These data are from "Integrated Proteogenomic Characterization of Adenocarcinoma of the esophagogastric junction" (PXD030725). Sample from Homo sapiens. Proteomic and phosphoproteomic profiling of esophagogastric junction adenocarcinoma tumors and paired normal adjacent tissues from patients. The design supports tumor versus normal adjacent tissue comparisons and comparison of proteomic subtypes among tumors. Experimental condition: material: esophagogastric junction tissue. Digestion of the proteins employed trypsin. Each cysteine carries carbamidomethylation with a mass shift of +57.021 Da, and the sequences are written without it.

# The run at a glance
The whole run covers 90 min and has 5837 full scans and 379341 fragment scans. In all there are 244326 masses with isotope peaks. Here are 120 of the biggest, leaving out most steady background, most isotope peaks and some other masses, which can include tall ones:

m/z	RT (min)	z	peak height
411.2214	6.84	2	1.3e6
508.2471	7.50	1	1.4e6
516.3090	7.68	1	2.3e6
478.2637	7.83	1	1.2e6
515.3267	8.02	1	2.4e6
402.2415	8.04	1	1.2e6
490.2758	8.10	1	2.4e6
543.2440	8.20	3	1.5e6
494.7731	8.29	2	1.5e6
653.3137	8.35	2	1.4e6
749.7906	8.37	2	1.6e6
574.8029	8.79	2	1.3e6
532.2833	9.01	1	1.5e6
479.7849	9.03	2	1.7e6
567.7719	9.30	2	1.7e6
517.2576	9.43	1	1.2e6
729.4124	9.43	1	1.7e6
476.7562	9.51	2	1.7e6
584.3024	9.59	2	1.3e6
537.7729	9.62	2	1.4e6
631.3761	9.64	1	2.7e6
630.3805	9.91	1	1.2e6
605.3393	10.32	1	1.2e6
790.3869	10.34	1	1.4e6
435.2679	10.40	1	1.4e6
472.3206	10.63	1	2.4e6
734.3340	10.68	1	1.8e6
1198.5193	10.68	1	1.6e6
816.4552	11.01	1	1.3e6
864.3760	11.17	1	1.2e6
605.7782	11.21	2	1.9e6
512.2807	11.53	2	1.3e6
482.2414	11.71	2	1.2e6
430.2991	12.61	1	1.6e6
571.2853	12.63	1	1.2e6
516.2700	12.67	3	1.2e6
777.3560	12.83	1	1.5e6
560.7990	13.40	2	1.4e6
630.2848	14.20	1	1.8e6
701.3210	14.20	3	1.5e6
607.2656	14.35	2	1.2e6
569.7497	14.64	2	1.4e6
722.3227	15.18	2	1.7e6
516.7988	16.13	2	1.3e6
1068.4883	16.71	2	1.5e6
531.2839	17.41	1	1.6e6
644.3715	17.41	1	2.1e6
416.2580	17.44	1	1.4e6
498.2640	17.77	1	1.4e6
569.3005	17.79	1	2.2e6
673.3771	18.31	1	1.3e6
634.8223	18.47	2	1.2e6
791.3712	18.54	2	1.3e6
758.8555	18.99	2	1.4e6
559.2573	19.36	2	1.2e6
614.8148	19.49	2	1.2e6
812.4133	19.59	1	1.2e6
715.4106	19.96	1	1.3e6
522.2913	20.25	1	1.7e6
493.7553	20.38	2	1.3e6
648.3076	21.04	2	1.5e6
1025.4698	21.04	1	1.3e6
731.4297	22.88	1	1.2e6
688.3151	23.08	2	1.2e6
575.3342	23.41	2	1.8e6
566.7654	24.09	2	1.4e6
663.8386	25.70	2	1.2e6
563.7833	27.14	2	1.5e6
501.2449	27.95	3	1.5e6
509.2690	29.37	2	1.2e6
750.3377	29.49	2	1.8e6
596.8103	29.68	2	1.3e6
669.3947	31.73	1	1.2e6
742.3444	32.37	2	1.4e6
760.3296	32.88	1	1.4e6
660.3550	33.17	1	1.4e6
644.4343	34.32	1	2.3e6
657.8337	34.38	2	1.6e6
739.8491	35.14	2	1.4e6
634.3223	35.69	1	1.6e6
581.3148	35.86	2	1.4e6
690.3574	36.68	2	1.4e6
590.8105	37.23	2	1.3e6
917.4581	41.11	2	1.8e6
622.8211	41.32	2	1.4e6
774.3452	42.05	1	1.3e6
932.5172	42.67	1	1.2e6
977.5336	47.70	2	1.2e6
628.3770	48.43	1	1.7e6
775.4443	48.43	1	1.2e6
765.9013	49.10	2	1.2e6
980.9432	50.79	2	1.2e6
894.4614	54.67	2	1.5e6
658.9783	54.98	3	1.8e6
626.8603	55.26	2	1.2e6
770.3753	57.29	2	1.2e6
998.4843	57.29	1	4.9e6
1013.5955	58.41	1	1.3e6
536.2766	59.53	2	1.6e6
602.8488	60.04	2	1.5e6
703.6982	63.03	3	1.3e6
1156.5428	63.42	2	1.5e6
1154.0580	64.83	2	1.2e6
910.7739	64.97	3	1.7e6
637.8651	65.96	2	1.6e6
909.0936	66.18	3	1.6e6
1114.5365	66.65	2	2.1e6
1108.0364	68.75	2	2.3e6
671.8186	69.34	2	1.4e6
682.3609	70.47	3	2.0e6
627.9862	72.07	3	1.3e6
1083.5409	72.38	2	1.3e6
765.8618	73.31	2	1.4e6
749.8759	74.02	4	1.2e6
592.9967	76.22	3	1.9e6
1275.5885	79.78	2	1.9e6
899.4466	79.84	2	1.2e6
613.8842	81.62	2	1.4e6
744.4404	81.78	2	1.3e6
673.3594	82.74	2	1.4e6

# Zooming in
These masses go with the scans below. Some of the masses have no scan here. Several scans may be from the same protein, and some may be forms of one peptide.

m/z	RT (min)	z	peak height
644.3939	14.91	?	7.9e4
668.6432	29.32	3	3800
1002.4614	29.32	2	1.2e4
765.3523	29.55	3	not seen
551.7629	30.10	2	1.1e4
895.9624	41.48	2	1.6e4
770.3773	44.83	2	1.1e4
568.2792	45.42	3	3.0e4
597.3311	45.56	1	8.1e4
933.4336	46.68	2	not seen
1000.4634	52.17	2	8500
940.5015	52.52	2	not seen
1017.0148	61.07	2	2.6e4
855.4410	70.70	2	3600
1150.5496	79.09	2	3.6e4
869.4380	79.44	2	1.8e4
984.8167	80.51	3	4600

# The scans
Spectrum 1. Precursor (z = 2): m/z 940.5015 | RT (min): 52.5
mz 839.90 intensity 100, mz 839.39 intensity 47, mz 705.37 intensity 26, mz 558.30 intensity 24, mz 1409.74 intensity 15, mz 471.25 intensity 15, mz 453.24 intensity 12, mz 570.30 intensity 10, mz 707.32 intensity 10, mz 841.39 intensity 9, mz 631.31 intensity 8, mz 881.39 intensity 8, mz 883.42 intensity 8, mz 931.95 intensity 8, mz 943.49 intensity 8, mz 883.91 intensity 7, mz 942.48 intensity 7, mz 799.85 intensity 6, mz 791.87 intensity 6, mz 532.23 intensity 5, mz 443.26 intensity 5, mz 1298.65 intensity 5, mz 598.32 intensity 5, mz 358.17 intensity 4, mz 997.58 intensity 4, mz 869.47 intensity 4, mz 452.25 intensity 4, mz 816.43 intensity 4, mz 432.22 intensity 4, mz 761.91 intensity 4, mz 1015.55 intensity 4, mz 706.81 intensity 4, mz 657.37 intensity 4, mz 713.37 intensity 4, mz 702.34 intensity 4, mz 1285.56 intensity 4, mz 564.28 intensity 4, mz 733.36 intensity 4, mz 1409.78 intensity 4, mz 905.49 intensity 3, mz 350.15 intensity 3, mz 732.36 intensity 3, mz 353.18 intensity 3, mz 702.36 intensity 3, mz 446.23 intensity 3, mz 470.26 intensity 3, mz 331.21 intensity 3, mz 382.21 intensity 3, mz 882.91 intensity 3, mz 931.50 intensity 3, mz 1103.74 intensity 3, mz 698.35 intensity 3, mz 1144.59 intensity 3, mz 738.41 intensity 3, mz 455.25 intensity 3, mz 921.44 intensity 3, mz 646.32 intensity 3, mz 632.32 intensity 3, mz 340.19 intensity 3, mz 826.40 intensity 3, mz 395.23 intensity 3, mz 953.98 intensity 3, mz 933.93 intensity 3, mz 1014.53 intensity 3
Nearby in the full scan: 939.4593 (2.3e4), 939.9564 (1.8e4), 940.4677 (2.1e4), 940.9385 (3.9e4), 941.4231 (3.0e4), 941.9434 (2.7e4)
Candidates: {"AAAGSLPGLQAQLAQAEQR": 0.99}
Annotated peaks:
- b5, 358.17
- y3, 432.22
- a6, 443.26
- b6-H2O, 453.24
- b6, 471.25
- y5, 631.31
- y6, 702.36
- y13^2, 705.37
- b9, 738.41
- y14^2, 761.91
- y17^2, 869.47
- precursor-H2O^2, 931.50
- y8, 943.49
- y9, 1014.53
- y13, 1409.74

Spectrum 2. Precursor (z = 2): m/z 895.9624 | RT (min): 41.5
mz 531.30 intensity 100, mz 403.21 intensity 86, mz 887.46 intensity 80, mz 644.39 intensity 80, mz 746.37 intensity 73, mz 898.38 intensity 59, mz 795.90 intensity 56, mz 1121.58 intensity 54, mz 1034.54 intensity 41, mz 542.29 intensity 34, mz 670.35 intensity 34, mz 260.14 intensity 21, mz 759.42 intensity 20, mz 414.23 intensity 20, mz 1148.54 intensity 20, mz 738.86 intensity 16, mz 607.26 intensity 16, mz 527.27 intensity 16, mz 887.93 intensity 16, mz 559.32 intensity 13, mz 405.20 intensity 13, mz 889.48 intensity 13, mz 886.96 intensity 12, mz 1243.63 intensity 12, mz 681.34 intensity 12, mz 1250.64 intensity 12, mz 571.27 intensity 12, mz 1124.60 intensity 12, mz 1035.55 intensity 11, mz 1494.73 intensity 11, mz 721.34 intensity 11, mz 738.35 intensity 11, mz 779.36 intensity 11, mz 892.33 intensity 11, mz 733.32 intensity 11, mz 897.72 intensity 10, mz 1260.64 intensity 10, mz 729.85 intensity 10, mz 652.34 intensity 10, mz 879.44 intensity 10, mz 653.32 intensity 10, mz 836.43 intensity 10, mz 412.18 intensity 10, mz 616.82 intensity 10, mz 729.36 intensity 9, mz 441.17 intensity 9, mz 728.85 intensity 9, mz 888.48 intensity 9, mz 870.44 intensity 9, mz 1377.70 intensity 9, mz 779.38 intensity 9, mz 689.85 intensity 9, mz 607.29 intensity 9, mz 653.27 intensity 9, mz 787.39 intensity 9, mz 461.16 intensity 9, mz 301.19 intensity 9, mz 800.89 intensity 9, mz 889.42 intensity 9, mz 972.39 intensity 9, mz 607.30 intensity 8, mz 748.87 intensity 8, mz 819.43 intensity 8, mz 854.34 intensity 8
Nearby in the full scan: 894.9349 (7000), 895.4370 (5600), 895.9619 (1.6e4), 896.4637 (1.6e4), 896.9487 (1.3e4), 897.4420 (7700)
Candidates: {"SLVNQQSFQDIKPMR": 0.99}
Annotated peaks:
- y3, 403.21
- b4, 414.23
- y4, 531.30
- b5, 542.29
- y10-NH3^2, 616.82
- y5, 644.39
- b6-H2O, 652.34
- b6-NH3, 653.32
- b6, 670.35
- y12^2, 746.37
- y6, 759.42
- y13-NH3^2, 787.39
- y13^2, 795.90
- y7-NH3, 870.44
- precursor-H2O^2, 886.96
- precursor-NH3^2, 887.46
- y8, 1034.54
- y9, 1121.58
- y11, 1377.70

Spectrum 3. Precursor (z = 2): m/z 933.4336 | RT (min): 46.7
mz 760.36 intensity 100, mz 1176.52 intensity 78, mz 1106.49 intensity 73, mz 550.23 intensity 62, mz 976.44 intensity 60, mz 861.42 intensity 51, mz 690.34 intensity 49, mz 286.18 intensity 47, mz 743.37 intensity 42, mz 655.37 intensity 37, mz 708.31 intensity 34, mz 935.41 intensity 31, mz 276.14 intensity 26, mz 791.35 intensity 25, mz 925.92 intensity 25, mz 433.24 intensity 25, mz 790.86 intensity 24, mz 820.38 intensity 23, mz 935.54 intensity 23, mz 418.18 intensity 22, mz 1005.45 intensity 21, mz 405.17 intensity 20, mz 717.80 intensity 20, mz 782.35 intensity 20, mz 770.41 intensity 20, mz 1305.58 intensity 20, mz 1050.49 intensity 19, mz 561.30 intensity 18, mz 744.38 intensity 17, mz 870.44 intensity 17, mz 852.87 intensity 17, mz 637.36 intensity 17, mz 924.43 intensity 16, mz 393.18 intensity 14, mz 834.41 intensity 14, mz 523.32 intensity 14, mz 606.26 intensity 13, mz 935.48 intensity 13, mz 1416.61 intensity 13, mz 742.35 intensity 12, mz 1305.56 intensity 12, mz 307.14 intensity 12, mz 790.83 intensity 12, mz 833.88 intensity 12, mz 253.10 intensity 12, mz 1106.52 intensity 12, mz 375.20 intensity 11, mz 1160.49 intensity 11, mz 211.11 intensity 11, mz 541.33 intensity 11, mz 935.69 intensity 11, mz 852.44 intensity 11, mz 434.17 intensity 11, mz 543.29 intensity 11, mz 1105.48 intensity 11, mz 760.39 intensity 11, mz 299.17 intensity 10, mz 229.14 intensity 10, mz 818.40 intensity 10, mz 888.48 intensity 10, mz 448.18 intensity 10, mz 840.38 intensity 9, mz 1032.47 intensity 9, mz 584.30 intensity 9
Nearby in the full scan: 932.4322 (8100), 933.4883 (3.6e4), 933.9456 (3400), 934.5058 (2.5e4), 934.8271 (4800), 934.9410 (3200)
Candidates: {"SVVFQEAEDTPLDQCK": 0.99}
Annotated peaks:
- b3, 286.18
- y2, 307.14
- int(FQE), 405.17
- y3-NH3, 418.18
- b4, 433.24
- b5-H2O, 543.29
- y4, 550.23
- b5, 561.30
- b6, 690.34
- y12-H2O^2, 708.31
- y6-H2O, 742.35
- b7-H2O, 743.37
- y6, 760.36
- y13-NH3^2, 782.35
- y13^2, 790.86
- y14^2, 840.38
- y7, 861.42
- precursor-H2O^2, 924.43
- y8, 976.44
- b9, 1005.45
- y9, 1105.48
- b10, 1106.49
- y10, 1176.52
- y11, 1305.56

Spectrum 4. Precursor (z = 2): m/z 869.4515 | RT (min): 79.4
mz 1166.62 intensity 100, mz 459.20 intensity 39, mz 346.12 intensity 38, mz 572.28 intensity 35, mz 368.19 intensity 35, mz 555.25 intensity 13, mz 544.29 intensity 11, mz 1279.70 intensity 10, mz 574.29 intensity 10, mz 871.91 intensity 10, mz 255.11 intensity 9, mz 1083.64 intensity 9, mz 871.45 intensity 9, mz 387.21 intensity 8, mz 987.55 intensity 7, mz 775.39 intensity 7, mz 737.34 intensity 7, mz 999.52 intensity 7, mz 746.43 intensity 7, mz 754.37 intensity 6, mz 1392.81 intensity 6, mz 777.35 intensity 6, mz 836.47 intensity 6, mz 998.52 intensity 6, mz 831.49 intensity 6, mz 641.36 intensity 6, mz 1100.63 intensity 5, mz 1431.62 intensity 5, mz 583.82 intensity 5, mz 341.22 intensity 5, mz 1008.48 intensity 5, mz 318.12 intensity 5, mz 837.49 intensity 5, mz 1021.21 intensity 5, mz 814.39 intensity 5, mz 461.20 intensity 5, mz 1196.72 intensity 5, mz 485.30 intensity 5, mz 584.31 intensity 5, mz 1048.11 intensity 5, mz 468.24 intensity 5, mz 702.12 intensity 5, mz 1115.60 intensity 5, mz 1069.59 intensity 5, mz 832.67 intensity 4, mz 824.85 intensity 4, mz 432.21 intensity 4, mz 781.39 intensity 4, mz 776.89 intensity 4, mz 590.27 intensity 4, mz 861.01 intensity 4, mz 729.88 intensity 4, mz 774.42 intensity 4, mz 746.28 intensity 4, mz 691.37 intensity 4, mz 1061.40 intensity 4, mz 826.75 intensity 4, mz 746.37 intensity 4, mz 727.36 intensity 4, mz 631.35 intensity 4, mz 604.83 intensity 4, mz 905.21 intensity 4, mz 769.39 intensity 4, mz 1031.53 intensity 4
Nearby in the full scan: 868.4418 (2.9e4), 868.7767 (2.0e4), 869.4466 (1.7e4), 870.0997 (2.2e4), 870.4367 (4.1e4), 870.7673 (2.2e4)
Candidates: {"NACLLPAYFAVTEIR": 0.90}
Annotated peaks:
- a3, 318.12
- b3, 346.12
- int(CLL), 387.21
- b4, 459.20
- a5, 544.29
- b5-NH3, 555.25
- b5, 572.28
- y10^2, 583.82
- y11-H2O^2, 631.35
- y8, 998.52
- y8 isotope, 999.52
- y9, 1069.59
- y10, 1166.62
- y11, 1279.70
- y12, 1392.81

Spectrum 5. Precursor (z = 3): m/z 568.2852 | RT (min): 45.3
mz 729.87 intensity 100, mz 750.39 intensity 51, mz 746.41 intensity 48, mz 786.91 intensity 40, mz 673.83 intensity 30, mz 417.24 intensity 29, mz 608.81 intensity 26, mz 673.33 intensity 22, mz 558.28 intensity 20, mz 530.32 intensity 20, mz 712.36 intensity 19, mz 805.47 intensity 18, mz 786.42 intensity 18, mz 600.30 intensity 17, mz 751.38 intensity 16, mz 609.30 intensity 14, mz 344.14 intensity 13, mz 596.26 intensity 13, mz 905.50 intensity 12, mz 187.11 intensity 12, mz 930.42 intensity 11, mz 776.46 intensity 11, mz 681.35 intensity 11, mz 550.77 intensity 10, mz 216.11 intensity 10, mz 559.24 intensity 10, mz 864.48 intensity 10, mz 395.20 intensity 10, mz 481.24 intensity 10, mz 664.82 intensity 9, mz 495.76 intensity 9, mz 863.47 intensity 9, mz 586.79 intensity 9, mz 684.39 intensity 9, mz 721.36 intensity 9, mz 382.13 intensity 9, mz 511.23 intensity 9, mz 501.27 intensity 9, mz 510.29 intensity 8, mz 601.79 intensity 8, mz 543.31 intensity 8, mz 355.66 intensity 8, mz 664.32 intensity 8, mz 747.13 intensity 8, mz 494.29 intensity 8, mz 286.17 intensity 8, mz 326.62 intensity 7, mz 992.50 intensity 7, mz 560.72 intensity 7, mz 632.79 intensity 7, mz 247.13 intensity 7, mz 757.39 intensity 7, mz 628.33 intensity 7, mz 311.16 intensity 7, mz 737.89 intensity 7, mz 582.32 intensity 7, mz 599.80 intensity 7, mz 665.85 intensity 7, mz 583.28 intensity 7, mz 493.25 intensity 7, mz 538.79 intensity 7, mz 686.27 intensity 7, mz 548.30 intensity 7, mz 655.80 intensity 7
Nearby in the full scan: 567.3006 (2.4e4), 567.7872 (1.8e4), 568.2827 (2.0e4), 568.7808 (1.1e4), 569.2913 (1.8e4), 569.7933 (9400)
Candidates: {"MLLETDHINQIGYR": 0.99}
Annotated peaks:
- y3, 395.20
- int(HINQ), 493.25
- y9^2, 558.28
- y10-H2O^2, 599.80
- y10-NH3^2, 600.30
- y10^2, 608.81
- y11-H2O^2, 664.32
- y11-NH3^2, 664.82
- y11^2, 673.33
- y11^2 isotope, 673.83
- y12-NH3^2, 721.36
- y12^2, 729.87
- y6, 750.39
- y13^2, 786.42
- y7, 863.47
- y7 isotope, 864.48

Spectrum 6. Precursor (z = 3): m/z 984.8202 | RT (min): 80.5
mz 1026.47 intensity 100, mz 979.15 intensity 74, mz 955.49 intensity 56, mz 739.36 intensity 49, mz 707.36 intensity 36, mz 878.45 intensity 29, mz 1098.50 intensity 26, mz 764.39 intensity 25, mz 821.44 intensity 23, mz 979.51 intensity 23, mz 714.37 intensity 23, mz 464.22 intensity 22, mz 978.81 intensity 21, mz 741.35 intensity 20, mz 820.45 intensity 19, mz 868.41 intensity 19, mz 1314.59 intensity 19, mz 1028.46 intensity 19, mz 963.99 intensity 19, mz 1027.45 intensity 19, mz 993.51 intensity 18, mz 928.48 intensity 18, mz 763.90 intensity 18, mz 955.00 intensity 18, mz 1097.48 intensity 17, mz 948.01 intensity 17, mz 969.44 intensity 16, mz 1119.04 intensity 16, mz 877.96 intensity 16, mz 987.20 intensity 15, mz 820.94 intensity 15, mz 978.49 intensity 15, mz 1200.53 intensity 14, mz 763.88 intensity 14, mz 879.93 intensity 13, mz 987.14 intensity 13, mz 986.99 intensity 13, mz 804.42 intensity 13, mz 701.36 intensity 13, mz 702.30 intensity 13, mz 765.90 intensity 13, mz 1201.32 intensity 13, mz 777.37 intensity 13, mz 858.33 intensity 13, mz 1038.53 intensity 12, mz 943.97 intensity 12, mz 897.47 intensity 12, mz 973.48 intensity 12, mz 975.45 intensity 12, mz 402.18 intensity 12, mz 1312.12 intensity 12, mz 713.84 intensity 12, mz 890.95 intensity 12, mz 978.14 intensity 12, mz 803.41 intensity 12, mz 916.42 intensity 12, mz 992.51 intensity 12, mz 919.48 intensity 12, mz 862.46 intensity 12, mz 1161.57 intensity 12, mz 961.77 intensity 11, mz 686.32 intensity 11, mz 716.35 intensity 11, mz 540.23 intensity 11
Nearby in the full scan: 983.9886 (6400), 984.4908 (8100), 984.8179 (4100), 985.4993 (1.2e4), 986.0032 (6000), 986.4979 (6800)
Candidates: {"KEIEVDSSPSVLEILDTAGTEQFASMR": 0.90}
Annotated peaks:
- y4, 464.22
- b13^2, 707.36
- y13^2, 713.84
- b6, 714.37
- y6, 739.36
- b14^2, 763.90
- b15^2, 820.45
- y7, 868.41
- b16^2, 877.96
- b16^2 isotope, 878.45
- b17-H2O^2, 919.48
- b17^2, 928.48
- b18-H2O^2, 955.00
- b18-NH3^2, 955.49
- b18^2, 963.99
- y8, 969.44
- precursor-H2O^3, 978.81
- precursor-NH3^3, 979.15
- b19^2, 992.51
- y9, 1026.47

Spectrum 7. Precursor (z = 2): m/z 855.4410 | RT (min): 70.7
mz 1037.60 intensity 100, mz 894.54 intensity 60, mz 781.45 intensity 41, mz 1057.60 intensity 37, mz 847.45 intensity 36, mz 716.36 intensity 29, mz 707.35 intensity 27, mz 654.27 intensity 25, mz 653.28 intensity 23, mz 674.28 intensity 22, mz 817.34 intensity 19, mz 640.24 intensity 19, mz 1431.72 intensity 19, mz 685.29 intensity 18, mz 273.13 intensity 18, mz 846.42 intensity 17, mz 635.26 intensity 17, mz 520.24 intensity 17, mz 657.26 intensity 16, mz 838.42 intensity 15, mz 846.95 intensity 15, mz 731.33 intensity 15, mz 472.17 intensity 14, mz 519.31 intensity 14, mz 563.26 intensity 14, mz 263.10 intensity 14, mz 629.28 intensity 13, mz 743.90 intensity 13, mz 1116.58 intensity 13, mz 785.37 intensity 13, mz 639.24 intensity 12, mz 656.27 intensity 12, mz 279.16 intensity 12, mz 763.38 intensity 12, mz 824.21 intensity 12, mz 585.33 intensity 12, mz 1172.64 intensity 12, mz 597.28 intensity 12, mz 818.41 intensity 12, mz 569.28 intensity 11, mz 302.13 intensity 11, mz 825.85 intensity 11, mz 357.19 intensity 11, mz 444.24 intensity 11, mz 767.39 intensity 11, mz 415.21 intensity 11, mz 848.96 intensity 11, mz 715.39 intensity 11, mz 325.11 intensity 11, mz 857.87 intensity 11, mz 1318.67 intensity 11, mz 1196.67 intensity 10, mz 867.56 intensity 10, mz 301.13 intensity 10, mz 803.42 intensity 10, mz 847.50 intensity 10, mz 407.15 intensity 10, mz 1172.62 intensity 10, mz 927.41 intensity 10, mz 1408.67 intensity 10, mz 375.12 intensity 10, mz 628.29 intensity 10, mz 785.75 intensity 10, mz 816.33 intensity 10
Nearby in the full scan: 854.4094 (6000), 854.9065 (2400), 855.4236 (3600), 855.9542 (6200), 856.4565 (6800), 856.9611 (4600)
Candidates: {"LTVDRPVIYDGSDFL": 0.85}
Annotated peaks:
- y2, 279.16
- int(GSDF), 407.15
- y5-H2O, 520.24
- b5, 585.33
- y6-H2O, 635.26
- y6, 653.28
- b13-H2O^2, 707.35
- b13^2, 716.36
- b7, 781.45
- y7, 816.33
- precursor-H2O^2, 846.42
- b8, 894.54
- b9, 1057.60
- b10, 1172.64
- b13, 1431.72

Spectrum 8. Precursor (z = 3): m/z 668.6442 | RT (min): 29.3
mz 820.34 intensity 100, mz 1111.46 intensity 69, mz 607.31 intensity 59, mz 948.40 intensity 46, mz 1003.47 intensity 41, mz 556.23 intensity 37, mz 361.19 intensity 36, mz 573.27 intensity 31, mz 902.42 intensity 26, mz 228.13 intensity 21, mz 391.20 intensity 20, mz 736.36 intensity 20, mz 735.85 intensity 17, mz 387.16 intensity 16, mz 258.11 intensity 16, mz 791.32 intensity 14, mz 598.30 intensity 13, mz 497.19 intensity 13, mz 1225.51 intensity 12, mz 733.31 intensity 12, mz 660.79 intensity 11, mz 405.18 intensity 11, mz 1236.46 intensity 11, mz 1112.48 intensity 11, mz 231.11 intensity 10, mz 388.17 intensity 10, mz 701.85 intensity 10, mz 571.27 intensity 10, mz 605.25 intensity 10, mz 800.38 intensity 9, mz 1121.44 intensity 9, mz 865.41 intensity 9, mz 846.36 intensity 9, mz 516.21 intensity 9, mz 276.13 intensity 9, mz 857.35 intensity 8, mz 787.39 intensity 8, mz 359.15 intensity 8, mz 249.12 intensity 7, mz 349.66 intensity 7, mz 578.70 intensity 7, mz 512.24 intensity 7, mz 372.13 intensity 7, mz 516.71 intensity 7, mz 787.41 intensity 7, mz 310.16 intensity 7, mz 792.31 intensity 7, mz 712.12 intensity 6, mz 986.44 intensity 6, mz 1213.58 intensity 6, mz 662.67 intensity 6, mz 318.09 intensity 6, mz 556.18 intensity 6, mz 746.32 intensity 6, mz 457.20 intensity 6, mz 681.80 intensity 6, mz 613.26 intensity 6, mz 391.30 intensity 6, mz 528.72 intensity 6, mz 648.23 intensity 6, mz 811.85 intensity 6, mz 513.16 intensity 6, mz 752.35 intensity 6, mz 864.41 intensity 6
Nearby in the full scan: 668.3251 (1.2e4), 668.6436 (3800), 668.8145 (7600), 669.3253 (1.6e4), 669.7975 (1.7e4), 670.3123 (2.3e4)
Candidates: {"EFQEAGEPITDDSTSLHK": 0.90}
Annotated peaks:
- a2, 249.12
- int(EAG), 258.11
- int(DDS), 318.09
- b3, 405.18
- b4-H2O, 516.21
- y11-H2O^2, 598.30
- b5, 605.25
- y11^2, 607.31
- y14^2, 735.85
- y14^2 isotope, 736.36
- y7, 787.39
- b7, 791.32
- y15^2, 800.38
- y16^2, 864.41
- y8, 902.42
- y9-NH3, 986.44
- y9, 1003.47
- y11, 1213.58

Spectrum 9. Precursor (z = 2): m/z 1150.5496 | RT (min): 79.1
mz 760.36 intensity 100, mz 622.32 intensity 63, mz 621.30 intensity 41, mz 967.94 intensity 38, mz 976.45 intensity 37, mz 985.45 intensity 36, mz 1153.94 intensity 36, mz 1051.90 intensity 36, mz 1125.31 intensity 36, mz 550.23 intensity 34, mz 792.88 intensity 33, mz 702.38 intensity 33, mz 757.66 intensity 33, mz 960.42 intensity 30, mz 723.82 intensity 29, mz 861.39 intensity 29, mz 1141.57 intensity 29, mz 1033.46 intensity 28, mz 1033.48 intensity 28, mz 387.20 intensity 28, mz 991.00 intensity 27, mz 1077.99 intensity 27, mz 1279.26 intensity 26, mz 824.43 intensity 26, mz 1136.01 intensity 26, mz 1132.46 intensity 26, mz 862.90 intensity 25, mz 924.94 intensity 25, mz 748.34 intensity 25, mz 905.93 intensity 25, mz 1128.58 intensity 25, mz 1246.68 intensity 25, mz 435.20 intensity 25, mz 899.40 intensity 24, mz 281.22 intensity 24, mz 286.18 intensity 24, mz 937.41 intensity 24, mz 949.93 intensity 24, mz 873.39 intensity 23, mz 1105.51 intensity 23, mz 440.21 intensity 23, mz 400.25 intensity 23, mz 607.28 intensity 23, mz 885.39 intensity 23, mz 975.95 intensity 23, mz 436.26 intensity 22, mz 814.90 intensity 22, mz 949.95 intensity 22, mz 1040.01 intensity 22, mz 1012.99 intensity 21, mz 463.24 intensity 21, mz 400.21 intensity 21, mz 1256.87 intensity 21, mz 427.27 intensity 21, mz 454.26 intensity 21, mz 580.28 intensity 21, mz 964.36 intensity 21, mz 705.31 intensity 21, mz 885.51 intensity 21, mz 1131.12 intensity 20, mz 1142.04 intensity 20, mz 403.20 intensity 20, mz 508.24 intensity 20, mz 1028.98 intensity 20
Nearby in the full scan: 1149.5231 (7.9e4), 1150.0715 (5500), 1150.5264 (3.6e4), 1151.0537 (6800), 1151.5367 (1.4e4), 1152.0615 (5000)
Relative to scan 3, this peptide measures about 434.23 Da heavier. The peaks in common include that scan's y4, y6 and y8.
Candidates: {"SISFSVVFQEAEDTPLDQCK": 0.60}
Annotated peaks:
- y3, 435.20
- y4, 550.23
- b7-H2O, 702.38
- y6, 760.36
- y8, 976.45
- precursor-NH3^2, 1142.04

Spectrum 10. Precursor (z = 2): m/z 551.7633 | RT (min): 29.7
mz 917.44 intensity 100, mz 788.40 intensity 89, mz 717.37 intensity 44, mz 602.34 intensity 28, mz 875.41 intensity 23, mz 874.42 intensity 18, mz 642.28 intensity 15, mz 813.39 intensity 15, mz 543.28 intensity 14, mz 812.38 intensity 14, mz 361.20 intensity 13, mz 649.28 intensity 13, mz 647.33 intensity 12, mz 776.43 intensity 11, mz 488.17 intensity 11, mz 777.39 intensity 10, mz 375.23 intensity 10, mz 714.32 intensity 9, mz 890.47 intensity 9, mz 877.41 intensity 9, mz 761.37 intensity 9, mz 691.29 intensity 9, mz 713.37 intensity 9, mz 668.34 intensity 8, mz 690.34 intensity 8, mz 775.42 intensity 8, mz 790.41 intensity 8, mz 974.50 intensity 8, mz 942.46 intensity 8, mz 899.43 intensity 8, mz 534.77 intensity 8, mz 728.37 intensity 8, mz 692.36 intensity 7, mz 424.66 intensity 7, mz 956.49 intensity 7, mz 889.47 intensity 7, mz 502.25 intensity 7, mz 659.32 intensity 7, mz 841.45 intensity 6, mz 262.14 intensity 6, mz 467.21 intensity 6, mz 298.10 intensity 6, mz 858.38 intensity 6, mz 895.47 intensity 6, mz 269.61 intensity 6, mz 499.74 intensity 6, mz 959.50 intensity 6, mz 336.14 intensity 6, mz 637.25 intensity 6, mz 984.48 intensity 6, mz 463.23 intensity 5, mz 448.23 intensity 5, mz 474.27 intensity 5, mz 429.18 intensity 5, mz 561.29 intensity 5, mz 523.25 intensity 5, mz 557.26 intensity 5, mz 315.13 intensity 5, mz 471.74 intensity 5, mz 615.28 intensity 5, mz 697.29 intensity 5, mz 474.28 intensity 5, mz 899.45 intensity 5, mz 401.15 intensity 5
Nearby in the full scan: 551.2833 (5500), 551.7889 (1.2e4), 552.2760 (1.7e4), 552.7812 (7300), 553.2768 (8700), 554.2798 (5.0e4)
Candidates: {"GQEADQLWR": 0.99}
Annotated peaks:
- b3-NH3, 298.10
- b3, 315.13
- y2, 361.20
- y3, 474.28
- y8^2, 523.25
- y4, 602.34
- y5, 717.37
- y6, 788.40
- y7-H2O, 899.43
- y7, 917.44

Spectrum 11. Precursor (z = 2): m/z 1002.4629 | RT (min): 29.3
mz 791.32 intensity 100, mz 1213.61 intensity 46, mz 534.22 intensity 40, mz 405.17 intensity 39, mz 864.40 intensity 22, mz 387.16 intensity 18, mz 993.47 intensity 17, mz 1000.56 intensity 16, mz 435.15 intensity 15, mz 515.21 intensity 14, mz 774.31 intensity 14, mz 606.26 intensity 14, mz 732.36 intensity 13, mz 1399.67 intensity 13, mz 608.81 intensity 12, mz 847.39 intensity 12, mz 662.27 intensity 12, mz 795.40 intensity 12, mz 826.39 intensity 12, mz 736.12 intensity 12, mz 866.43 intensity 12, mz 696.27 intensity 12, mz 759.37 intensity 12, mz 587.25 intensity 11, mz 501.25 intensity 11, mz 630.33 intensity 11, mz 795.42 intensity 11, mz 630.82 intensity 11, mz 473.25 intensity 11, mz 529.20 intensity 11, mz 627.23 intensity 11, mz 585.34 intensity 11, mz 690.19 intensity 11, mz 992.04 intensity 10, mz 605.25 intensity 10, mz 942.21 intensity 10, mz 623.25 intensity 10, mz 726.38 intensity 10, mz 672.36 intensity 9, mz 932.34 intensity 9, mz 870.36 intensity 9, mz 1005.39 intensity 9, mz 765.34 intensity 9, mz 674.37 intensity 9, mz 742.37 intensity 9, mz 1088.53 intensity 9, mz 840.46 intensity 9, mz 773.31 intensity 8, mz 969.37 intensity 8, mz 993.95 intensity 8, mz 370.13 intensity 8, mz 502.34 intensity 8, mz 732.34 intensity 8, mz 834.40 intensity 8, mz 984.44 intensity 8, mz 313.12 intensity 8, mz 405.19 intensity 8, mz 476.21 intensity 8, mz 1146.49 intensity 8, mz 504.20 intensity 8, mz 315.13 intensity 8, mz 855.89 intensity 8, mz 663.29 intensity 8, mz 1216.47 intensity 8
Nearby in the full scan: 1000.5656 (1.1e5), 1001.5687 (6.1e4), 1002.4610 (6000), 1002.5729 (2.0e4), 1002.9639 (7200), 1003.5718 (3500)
Same neutral mass as scan 8, at another charge and at about the same time. Shared peaks include scan 8's b3, b5, b7, y11 and y16^2.
Candidates: {"EFQEAGEPITDDSTSLHK": 0.90}
Annotated peaks:
- b3-H2O, 387.16
- b3, 405.17
- int(FQEA), 476.21
- b4, 534.22
- y5, 585.34
- b5-H2O, 587.25
- b5, 605.25
- b6, 662.27
- y6, 672.36
- b7-H2O, 773.31
- b7, 791.32
- y16-NH3^2, 855.89
- y16^2, 864.40
- b8-H2O, 870.36
- b9-NH3, 984.44
- precursor-H2O^2, 993.47
- precursor-NH3^2, 993.95
- y11, 1213.61
- y13, 1399.67

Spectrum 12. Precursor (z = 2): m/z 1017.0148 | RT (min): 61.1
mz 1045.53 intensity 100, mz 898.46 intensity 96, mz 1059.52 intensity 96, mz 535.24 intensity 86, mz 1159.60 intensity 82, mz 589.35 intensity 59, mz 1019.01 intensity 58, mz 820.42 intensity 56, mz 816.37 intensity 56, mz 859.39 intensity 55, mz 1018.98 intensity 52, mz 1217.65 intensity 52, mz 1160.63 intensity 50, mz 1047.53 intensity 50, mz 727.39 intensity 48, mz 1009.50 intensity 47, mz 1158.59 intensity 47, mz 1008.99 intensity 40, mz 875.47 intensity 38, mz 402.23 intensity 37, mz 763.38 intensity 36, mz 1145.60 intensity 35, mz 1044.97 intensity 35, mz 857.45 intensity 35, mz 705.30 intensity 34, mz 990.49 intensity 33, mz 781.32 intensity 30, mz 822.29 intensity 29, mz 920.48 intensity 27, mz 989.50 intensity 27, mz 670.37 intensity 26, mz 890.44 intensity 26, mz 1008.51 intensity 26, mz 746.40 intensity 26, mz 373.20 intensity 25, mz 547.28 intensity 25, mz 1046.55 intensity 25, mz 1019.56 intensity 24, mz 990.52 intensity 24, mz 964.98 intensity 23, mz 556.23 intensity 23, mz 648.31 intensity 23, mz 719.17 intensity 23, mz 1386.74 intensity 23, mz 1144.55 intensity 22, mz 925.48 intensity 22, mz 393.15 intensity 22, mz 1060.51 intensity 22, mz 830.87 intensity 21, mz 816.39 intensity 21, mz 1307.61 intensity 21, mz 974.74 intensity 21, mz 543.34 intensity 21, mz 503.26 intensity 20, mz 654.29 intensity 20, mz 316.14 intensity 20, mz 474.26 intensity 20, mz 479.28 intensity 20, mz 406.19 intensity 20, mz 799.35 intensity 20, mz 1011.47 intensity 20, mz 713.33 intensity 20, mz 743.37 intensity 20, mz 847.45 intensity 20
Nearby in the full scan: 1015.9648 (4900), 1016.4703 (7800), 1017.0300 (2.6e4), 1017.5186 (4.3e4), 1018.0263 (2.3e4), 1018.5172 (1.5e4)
Candidates: {"ANTDTAELGIQVCALTVEK": 0.90}
Annotated peaks:
- b6-H2O, 556.23
- y5, 589.35
- b8-NH3, 799.35
- b8, 816.37
- y7, 820.42
- y9, 1047.53
- y10, 1160.63
- y11, 1217.65

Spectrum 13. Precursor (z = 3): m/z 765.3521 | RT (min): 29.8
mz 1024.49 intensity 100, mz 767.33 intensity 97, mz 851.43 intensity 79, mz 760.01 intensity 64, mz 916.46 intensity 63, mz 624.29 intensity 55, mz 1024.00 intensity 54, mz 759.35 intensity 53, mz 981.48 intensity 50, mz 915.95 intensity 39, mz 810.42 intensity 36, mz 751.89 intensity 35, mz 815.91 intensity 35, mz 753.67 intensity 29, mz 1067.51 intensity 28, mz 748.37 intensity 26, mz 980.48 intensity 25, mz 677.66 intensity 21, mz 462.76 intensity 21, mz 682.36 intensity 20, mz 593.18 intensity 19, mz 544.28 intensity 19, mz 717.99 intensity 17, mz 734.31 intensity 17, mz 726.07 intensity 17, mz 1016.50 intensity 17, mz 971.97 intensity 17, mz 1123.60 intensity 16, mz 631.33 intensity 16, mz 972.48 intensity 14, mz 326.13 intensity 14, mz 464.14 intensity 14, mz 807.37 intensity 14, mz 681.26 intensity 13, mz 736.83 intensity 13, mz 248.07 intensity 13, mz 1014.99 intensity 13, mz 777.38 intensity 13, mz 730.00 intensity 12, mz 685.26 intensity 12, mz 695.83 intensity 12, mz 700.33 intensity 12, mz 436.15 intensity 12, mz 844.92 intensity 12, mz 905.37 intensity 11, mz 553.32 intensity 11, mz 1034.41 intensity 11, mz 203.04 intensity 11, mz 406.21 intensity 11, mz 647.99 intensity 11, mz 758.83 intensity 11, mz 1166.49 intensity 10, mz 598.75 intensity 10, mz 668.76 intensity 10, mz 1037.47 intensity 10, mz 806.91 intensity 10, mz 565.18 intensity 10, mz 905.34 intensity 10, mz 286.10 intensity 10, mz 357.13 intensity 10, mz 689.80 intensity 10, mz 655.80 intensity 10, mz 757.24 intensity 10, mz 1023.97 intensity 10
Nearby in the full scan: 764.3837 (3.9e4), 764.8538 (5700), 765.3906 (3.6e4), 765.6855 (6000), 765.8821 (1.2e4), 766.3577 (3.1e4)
Candidates: {"CSSEEAQLEHAELQEQLHR": 0.99}
Annotated peaks:
- b2, 248.07
- a4, 436.15
- b4, 464.14
- y4, 553.32
- b5, 593.18
- y5, 682.36
- b13-NH3^2, 734.31
- y12^2, 751.89
- precursor-H2O^3, 759.35
- y13-H2O^2, 806.91
- y6, 810.42
- y13^2, 815.91
- y14^2, 851.43
- b8, 905.37
- y15^2, 915.95
- y15^2 isotope, 916.46
- y16-NH3^2, 971.97
- y16^2, 980.48
- y17-H2O^2, 1014.99
- y17^2, 1024.00
- b9, 1034.41
- y18^2, 1067.51
- y9, 1123.60

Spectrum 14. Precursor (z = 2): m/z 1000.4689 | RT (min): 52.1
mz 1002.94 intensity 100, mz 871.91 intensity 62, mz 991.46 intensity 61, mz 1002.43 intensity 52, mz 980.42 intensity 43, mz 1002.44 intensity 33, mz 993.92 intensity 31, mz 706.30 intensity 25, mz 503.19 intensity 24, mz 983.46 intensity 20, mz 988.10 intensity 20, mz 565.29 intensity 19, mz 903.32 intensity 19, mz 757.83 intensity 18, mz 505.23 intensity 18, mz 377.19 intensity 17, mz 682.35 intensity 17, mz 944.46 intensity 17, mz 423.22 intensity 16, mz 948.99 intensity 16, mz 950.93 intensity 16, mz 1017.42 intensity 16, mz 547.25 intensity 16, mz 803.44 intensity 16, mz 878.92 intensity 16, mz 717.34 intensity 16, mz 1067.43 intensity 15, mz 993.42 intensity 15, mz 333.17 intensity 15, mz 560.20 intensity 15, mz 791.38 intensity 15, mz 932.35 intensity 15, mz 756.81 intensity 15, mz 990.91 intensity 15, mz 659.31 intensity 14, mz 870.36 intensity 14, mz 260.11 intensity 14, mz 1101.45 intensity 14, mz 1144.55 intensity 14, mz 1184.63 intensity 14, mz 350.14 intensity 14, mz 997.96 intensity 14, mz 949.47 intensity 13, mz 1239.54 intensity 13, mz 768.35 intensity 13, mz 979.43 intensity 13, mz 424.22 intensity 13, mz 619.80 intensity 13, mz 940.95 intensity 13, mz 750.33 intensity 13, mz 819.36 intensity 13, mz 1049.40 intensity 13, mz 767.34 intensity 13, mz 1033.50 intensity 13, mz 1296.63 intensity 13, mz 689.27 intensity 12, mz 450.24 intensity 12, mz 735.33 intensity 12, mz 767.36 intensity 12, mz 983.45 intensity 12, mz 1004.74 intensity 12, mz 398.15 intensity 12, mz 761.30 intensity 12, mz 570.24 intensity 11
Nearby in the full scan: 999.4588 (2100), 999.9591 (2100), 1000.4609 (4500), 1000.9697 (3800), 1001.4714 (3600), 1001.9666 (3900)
Candidates: {"QEPIPSDAAQEMQELGEK": 0.60}
Annotated peaks:
- y3, 333.17
- b4-H2O, 450.24
- b5, 565.29
- b7-NH3, 750.33
- y14-H2O^2, 757.83
- b7, 767.36
- y16^2, 871.91
- precursor-H2O^2, 991.46
- y10-H2O, 1144.55

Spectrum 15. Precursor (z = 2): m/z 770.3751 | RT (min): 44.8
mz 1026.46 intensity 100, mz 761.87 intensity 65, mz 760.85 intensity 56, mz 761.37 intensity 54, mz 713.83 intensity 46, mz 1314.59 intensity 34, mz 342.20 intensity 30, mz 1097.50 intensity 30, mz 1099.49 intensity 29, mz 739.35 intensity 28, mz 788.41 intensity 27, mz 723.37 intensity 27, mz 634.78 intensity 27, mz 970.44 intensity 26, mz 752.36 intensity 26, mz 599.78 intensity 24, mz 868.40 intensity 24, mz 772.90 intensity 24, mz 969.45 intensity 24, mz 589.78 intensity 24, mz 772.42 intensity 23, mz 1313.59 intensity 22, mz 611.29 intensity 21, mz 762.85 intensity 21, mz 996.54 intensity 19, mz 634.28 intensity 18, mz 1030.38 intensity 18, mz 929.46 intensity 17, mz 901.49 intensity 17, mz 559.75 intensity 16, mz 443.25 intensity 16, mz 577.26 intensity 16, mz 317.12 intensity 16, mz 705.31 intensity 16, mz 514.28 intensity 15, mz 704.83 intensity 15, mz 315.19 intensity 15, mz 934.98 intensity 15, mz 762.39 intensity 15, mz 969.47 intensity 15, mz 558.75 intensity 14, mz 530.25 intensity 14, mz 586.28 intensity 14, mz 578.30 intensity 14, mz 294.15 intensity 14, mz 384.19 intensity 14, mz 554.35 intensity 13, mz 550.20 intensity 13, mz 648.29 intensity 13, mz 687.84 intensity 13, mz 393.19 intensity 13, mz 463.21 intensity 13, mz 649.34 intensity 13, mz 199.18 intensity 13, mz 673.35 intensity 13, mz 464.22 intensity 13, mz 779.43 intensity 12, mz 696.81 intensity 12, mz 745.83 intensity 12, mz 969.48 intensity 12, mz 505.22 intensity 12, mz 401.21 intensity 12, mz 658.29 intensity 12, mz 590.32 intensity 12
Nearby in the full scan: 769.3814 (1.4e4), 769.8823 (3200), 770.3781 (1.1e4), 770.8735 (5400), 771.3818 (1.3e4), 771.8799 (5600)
Compared with scan 6, the neutral mass is about 1412.70 Da lighter. Recurring here: scan 6's y4, y6, y7, y8, y9 and y13^2.
Candidates: {"ILDTAGTEQFASMR": 0.99}
Annotated peaks:
- a2, 199.18
- b3, 342.20
- y3, 393.19
- b4, 443.25
- y4, 464.22
- y9-NH3^2, 505.22
- b5, 514.28
- y11^2, 599.78
- y5, 611.29
- y12-H2O^2, 648.29
- y13-H2O^2, 704.83
- y13-NH3^2, 705.31
- y13^2, 713.83
- y6, 739.35
- precursor-H2O^2, 761.37
- precursor-NH3^2, 761.87
- y7, 868.40
- b9, 929.46
- y8, 969.45
- y8 isotope, 970.44
- y9, 1026.46
- y10, 1097.50
- y12, 1313.59
- y12 isotope, 1314.59

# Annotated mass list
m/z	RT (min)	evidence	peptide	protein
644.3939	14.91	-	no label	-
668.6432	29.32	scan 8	EFQEAGEPITDDSTSLHK	FYCO1
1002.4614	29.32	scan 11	EFQEAGEPITDDSTSLHK	FYCO1
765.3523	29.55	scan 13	CSSEEAQLEHAELQEQLHR	FYCO1
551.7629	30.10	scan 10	GQEADQLWR	FYCO1
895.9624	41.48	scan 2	SLVNQQSFQDIKPMR	RAP2A (or a close relative)
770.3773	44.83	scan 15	ILDTAGTEQFASMR	RAP2A (or a close relative)
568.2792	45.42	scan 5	MLLETDHINQIGYR	MED23
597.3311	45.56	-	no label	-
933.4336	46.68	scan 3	SVVFQEAEDTPLDQCK	FYCO1
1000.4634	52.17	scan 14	QEPIPSDAAQEMQELGEK (uncertain)	FYCO1, if the peptide is right
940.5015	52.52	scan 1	AAAGSLPGLQAQLAQAEQR	FYCO1
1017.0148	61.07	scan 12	ANTDTAELGIQVCALTVEK	FYCO1
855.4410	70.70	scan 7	LTVDRPVIYDGSDFL	FYCO1
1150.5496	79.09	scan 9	SISFSVVFQEAEDTPLDQCK (uncertain)	FYCO1, if the peptide is right
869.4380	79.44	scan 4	NACLLPAYFAVTEIR	MED23
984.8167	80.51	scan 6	KEIEVDSSPSVLEILDTAGTEQFASMR	RAP2A (or a close relative)

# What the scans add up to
- Scans 1, 3, 7, 8, 10, 11, 12 and 13: 7 peptides of FYVE and coiled-coil domain-containing protein 1 (FYCO1, Q9BQS8). These scans cover residues 27-44, 463-471, 882-919, 970-988, 1402-1417 and 1464-1478 of its 1478 residues. Scans 9 and 14 may belong here too.
- Scans 2, 6 and 15: 3 peptides of Ras-related protein Rap-2a (RAP2A, P10114). These scans cover residues 42-68 and 83-97 of its 183 residues. Each could also come from a close relative.
- Scans 4 and 5: 2 peptides of Mediator of RNA polymerase II transcription subunit 23 (MED23, Q9ULK4). These scans cover residues 174-188 and 796-809 of its 1368 residues.